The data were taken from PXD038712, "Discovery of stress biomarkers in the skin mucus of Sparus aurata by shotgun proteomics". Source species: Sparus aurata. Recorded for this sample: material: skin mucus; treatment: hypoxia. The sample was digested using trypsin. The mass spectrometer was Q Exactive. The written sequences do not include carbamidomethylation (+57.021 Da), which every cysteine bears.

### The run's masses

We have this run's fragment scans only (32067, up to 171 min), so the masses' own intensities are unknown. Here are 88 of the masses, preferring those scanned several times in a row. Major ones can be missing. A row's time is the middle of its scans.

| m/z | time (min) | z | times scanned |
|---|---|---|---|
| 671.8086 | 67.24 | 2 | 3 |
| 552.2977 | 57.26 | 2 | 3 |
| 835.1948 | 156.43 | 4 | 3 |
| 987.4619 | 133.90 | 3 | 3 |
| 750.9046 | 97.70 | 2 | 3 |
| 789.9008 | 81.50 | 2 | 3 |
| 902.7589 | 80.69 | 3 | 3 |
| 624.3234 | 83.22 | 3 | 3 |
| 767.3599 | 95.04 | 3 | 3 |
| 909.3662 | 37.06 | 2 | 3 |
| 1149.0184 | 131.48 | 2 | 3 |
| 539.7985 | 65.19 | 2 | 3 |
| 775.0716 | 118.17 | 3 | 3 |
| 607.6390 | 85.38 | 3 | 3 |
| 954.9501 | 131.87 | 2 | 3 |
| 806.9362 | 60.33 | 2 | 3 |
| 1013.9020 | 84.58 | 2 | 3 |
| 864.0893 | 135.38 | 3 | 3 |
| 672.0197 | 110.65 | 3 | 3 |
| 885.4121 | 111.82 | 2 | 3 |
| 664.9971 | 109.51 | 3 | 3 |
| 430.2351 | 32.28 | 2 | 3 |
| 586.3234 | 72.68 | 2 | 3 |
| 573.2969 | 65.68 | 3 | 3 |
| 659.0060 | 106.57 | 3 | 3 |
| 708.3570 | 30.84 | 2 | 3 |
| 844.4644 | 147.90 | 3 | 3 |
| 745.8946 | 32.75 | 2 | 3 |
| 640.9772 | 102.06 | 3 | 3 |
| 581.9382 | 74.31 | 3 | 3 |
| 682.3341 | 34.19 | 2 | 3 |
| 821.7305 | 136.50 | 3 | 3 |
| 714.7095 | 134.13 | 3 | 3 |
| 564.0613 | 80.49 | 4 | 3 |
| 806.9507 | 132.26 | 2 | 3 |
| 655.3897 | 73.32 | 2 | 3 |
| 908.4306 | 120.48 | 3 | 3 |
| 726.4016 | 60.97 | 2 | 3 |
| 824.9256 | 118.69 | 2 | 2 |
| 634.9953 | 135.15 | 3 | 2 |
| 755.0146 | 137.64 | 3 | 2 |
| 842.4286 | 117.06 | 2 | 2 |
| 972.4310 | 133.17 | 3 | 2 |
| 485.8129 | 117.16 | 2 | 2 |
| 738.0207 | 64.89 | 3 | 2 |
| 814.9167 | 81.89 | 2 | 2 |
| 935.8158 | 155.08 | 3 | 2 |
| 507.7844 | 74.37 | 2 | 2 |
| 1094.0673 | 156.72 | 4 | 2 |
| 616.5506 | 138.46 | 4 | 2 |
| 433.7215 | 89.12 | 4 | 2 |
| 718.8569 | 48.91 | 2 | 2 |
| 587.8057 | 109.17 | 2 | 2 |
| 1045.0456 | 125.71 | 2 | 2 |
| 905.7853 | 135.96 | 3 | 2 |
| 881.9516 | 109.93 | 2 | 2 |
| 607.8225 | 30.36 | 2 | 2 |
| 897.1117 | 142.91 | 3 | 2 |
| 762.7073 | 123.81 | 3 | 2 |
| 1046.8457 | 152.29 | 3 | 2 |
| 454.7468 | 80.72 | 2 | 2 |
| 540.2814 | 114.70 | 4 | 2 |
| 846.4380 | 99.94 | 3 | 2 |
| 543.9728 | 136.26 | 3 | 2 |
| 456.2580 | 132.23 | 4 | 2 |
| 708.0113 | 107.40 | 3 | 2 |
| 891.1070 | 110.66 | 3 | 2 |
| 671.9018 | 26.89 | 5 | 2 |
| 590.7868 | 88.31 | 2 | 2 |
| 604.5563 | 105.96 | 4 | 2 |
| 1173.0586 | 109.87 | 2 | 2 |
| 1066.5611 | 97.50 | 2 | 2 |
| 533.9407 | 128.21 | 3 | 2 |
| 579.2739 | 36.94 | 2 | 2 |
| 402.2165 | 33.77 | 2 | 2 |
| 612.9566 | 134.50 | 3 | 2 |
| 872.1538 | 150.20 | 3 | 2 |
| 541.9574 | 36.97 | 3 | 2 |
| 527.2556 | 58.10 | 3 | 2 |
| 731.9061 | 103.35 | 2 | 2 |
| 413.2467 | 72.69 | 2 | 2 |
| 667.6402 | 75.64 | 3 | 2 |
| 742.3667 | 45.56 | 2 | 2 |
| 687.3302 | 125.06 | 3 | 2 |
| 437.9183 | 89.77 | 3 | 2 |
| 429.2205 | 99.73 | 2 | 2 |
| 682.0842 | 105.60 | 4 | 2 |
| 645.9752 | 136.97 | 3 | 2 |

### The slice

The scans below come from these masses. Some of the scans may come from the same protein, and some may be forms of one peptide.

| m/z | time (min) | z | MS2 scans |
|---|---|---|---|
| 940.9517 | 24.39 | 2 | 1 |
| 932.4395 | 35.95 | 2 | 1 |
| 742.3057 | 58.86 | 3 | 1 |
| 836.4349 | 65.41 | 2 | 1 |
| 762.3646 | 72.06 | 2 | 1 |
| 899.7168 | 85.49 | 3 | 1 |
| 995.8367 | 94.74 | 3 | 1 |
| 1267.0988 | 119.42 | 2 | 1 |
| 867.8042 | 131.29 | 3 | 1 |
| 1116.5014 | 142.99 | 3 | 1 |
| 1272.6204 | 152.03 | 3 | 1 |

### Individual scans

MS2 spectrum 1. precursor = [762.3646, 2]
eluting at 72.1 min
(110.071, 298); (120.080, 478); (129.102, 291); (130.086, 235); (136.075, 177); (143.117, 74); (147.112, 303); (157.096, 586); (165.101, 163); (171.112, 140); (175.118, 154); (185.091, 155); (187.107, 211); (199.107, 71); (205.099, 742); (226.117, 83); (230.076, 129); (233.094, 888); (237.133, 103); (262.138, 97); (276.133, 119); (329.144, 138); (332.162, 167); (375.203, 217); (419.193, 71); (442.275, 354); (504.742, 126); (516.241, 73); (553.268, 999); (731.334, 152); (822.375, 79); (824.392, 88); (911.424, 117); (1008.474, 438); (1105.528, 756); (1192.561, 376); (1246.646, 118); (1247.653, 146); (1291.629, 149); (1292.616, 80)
Ion assignments: y10++ 553.27; b2 233.09; y10 1105.53; a2 205.10; int(SP-CO) 157.10; imm F 120.08; y9 1008.47; y11 1192.56; y1 147.11; y1-H2O 129.10; y1-NH3 130.09; y3 375.20; int(VS) 187.11; b3 332.16; int(SP) 185.09; y12 1291.63; y9++ 504.74; y8 911.42; y7 824.39; int(QP) 226.12; b5 516.24; b4 419.19
Interpretation: TMVSPPSSFSQPMK, secure
Source protein: Zyxin (zyx, A0A671WFN3)

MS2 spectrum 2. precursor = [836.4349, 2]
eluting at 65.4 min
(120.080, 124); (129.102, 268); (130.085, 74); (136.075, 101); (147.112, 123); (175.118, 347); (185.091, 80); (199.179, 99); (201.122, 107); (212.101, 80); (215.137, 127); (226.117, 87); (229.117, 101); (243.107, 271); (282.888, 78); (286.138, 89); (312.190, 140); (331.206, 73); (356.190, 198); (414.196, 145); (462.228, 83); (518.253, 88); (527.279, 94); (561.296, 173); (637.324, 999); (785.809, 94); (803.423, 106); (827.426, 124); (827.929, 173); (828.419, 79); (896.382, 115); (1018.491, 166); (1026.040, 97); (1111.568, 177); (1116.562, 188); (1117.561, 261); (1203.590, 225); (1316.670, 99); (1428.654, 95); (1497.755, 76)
Ion assignments: y11++ 637.32; y1 175.12; b10 1111.57; y5 561.30; precursor-H2O++ M+1 827.93; precursor-H2O++ 827.43; y7 803.42; a2 199.18; y13-NH3 1428.65; int(LGD) 286.14; y4 462.23; b14 1497.76
Interpretation: ILGDGQRELEVGTER, probable
Source protein: Pyridoxal-dependent decarboxylase domain-containing protein 1 (PDXDC1, A0A671V460)

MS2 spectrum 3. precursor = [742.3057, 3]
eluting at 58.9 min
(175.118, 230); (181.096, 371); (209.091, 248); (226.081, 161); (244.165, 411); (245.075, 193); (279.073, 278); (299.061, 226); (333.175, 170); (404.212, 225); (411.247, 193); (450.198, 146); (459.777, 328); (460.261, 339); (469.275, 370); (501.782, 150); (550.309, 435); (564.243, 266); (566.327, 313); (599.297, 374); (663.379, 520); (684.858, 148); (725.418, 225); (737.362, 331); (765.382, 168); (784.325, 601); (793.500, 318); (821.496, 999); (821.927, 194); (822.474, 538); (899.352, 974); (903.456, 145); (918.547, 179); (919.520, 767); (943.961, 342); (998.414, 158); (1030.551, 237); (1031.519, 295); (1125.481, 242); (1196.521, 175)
Ion assignments: y8 899.35; y7 784.33; y5 564.24; y4 404.21; y3 333.18; y9 998.41
Interpretation: FSQEMSAASSGGSVDGYCAGEK, probable
Source protein: Pyridoxal-dependent decarboxylase domain-containing protein 1 (PDXDC1, A0A671V460)
Likely co-fragmented peptide: ARPVGGGLLPPPPGAK [z=2] - y5 469.28; y6 566.33; y7 663.38; b9 821.50; b10 918.55

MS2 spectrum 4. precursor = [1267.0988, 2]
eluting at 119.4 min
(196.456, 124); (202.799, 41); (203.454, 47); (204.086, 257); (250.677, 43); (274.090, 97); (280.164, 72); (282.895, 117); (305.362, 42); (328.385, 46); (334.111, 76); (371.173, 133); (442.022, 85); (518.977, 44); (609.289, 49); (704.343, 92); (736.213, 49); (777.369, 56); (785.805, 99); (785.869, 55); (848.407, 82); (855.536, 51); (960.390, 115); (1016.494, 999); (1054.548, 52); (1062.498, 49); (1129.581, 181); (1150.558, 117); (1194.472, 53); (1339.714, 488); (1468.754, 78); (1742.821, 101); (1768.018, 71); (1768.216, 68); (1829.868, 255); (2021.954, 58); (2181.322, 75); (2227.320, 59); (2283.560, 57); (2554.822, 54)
Ion assignments: y10 1016.49; y13 1339.71; y17 1829.87; y11 1129.58; int(PLC) 371.17; y16 1742.82; b6 704.34; y8 848.41; y14 1468.75; y7 777.37; b10 1194.47
Interpretation: FSPLCVSCNEPIIPAAGSEETVR, probable
Source protein: Zyxin (zyx, A0A671WFN3)

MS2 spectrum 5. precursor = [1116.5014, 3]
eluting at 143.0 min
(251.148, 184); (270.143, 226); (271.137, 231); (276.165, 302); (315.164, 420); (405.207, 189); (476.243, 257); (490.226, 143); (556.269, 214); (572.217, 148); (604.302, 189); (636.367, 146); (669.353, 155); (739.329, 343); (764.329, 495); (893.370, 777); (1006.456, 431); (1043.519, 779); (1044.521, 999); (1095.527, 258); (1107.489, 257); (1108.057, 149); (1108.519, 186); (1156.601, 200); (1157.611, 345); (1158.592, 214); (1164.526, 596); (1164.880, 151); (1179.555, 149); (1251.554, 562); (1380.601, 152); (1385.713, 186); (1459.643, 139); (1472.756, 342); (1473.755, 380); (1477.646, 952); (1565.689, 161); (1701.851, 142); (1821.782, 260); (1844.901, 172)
Ion assignments: no ion series assigned
Interpretation: unknown

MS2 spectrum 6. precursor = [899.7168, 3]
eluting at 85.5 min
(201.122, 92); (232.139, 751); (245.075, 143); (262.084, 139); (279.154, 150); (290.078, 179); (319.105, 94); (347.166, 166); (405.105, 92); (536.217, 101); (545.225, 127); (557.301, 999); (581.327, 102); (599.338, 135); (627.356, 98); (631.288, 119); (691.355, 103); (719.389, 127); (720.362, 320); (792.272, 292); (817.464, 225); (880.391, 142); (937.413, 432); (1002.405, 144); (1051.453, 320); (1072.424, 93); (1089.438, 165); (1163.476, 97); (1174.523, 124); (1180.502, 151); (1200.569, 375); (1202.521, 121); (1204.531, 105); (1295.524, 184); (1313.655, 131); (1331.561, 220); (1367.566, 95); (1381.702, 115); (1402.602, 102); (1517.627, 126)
Ion assignments: y5 557.30; y2 232.14; y8 937.41; y9 1051.45; y6 720.36; b6 792.27; b11 1331.56; y11 1295.52; b2 290.08; y3 347.17; b9 1089.44; y10 1180.50; y5++ 279.15; b8 1002.41; int(ED) 245.08; y7 880.39; a2 262.08; b9++ 545.23; b13 1517.63; a10 1174.52; b10 1202.52; y21++ 1204.53; b12 1402.60; b9-H2O++ 536.22; y10-NH3 1163.48; b3 405.11; int(LS) 201.12
Interpretation: CEDCARPLSIEADENGCYPLDGR, secure
Source protein: Zyxin (zyx, A0A671WFN3)

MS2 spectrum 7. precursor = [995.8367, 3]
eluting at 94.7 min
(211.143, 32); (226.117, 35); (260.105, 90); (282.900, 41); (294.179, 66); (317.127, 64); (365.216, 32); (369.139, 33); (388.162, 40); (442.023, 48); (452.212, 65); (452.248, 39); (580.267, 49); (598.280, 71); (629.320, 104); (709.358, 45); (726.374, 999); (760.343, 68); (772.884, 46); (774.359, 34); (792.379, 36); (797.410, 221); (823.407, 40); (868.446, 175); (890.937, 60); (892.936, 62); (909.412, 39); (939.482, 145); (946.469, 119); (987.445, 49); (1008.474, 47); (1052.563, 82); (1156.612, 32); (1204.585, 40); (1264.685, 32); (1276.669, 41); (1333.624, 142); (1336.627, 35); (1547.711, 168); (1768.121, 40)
Ion assignments: no ion series assigned
Interpretation: none found

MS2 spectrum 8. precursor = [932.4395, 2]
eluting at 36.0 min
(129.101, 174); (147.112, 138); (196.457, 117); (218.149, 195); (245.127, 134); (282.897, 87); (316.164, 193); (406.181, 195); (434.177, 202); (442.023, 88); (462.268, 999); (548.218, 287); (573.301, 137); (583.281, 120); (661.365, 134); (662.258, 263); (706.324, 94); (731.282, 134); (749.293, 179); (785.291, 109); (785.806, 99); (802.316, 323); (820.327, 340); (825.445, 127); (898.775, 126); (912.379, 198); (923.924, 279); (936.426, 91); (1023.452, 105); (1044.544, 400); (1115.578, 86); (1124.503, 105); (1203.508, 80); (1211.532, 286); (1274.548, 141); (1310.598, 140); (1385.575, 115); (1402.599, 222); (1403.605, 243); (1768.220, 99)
Ion assignments: y4 462.27; y10 1044.54; b8 820.33; b8-H2O 802.32; b5 548.22; precursor-NH3++ 923.92; b6 662.26; b14 M+1 1403.61; b14 1402.60; b4 434.18; y2 218.15; a4 406.18; int(PFA) 316.16; b7 749.29; y1-H2O 129.10; b13 1274.55; y1 147.11; y5-NH3 573.30; int(PF) 245.13; y6 661.37; b7-H2O 731.28; int(PNTAAQ) 583.28; b14-NH3 1385.58; y11 1115.58; b12 1203.51
Interpretation: [Gln->pyro-Glu]-QANHNNSAPNTAAQPFAK, secure
Source protein: Zyxin (zyx, A0A671WFN3)

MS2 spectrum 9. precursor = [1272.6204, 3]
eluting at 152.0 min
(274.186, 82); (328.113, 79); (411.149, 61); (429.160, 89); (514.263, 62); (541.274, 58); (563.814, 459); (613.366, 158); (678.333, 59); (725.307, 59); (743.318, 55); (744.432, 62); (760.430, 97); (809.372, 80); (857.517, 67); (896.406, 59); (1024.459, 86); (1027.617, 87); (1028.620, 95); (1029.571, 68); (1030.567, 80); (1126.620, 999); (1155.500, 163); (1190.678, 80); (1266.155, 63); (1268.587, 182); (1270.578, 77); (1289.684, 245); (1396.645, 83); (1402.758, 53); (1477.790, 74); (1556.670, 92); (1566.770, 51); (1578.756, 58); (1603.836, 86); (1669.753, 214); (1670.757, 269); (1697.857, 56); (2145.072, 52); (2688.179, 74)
Ion assignments: y13 1289.68; b13 1268.59; b14 1396.65; b8-H2O 809.37
Interpretation: LENNDIAGGVVDAQGTEWSVDAQR[Deamidated]SGASRPISGQTTK, outside chance; else LENN[Deamidated]DIAGGVVDAQGTEWSVDAQRSGASRPISGQTTK, outside chance; else LEN[Deamidated]NDIAGGVVDAQGTEWSVDAQRSGASRPISGQTTK, outside chance; else LENNDIAGGVVDAQGTEWSVDAQRSGASRPISGQTTK picked at isotope +1, outside chance
Source protein: Poly [ADP-ribose] polymerase (LOC115590463, A0A671W2U7), if the peptide is right

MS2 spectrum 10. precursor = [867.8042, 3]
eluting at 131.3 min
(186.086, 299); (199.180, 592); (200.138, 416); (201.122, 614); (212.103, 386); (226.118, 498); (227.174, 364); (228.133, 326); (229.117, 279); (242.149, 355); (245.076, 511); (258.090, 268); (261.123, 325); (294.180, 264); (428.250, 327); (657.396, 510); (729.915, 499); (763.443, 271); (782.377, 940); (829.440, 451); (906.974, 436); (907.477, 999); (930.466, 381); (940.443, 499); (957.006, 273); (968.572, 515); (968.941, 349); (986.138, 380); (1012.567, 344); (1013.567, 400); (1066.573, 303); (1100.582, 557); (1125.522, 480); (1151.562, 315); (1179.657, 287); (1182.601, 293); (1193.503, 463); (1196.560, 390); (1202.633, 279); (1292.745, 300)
Ion assignments: y8 782.38; b2 245.08; y10 940.44; int(PGA) 226.12; y12 1125.52; y21-H2O++ 1013.57; y13 1196.56; b10 1066.57; b12 1292.75; int(GAG) 186.09; b11 1179.66
Interpretation: EDIEAGKLPLLLIANAGTPGAGHTDK, probable
Source protein: Pyridoxal-dependent decarboxylase domain-containing protein 1 (PDXDC1, A0A671V460)

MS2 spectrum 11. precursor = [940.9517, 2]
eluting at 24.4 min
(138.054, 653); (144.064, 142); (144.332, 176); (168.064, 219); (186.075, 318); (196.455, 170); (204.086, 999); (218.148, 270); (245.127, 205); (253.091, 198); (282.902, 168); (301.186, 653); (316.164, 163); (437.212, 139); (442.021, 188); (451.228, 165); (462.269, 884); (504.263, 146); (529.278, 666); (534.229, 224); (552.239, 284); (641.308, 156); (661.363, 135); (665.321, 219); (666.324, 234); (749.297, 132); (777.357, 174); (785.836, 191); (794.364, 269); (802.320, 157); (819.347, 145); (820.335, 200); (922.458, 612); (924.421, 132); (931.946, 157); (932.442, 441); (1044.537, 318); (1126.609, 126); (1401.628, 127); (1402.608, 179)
Compared with scan 8, the neutral mass is about 17.02 Da heavier. Shared peaks include scan 8's y2, y4, y6 and y10.
Ion assignments: y4 462.27; precursor-NH3++ 932.44; y10 1044.54; y2 218.15; b8-NH3 820.34; b14-NH3 1402.61; int(PFA) 316.16; precursor-H2O++ 931.95; b8-H2O 819.35; y6 661.36; b7-NH3 749.30; b14-H2O 1401.63
Interpretation: QANHNNSAPNTAAQPFAK, uncertain
Source protein: Zyxin (zyx, A0A671WFN3), if the peptide is right

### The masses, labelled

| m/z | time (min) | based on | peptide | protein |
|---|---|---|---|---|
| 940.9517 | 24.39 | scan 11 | QANHNNSAPNTAAQPFAK (uncertain) | zyx, if the peptide is right |
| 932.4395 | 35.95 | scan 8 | [Gln->pyro-Glu]-QANHNNSAPNTAAQPFAK | zyx |
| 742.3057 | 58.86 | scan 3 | FSQEMSAASSGGSVDGYCAGEK | PDXDC1 |
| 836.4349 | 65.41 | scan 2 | ILGDGQRELEVGTER | PDXDC1 |
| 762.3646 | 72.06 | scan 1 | TMVSPPSSFSQPMK | zyx |
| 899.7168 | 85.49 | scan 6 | CEDCARPLSIEADENGCYPLDGR | zyx |
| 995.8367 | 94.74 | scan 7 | unknown | - |
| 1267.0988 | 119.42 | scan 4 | FSPLCVSCNEPIIPAAGSEETVR | zyx |
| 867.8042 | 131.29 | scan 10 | EDIEAGKLPLLLIANAGTPGAGHTDK | PDXDC1 |
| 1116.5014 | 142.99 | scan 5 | unknown | - |
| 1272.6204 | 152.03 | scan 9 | LENNDIAGGVVDAQGTEWSVDAQR[Deamidated]SGASRPISGQTTK (only a guess) | Poly [ADP-ribose] polymerase (A0A671W2U7), if the peptide is right |

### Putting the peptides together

- Scans 1, 4, 6 and 8: 4 peptides of Zyxin (zyx, A0A671WFN3). These scans cover residues 246-263, 366-379, 551-573 and 588-610 of its 626 residues. Scan 11 may belong here too.
- Scans 2, 3 and 10: 3 peptides of Pyridoxal-dependent decarboxylase domain-containing protein 1 (PDXDC1, A0A671V460). These scans cover residues 19-33, 223-248 and 390-411 of its 785 residues.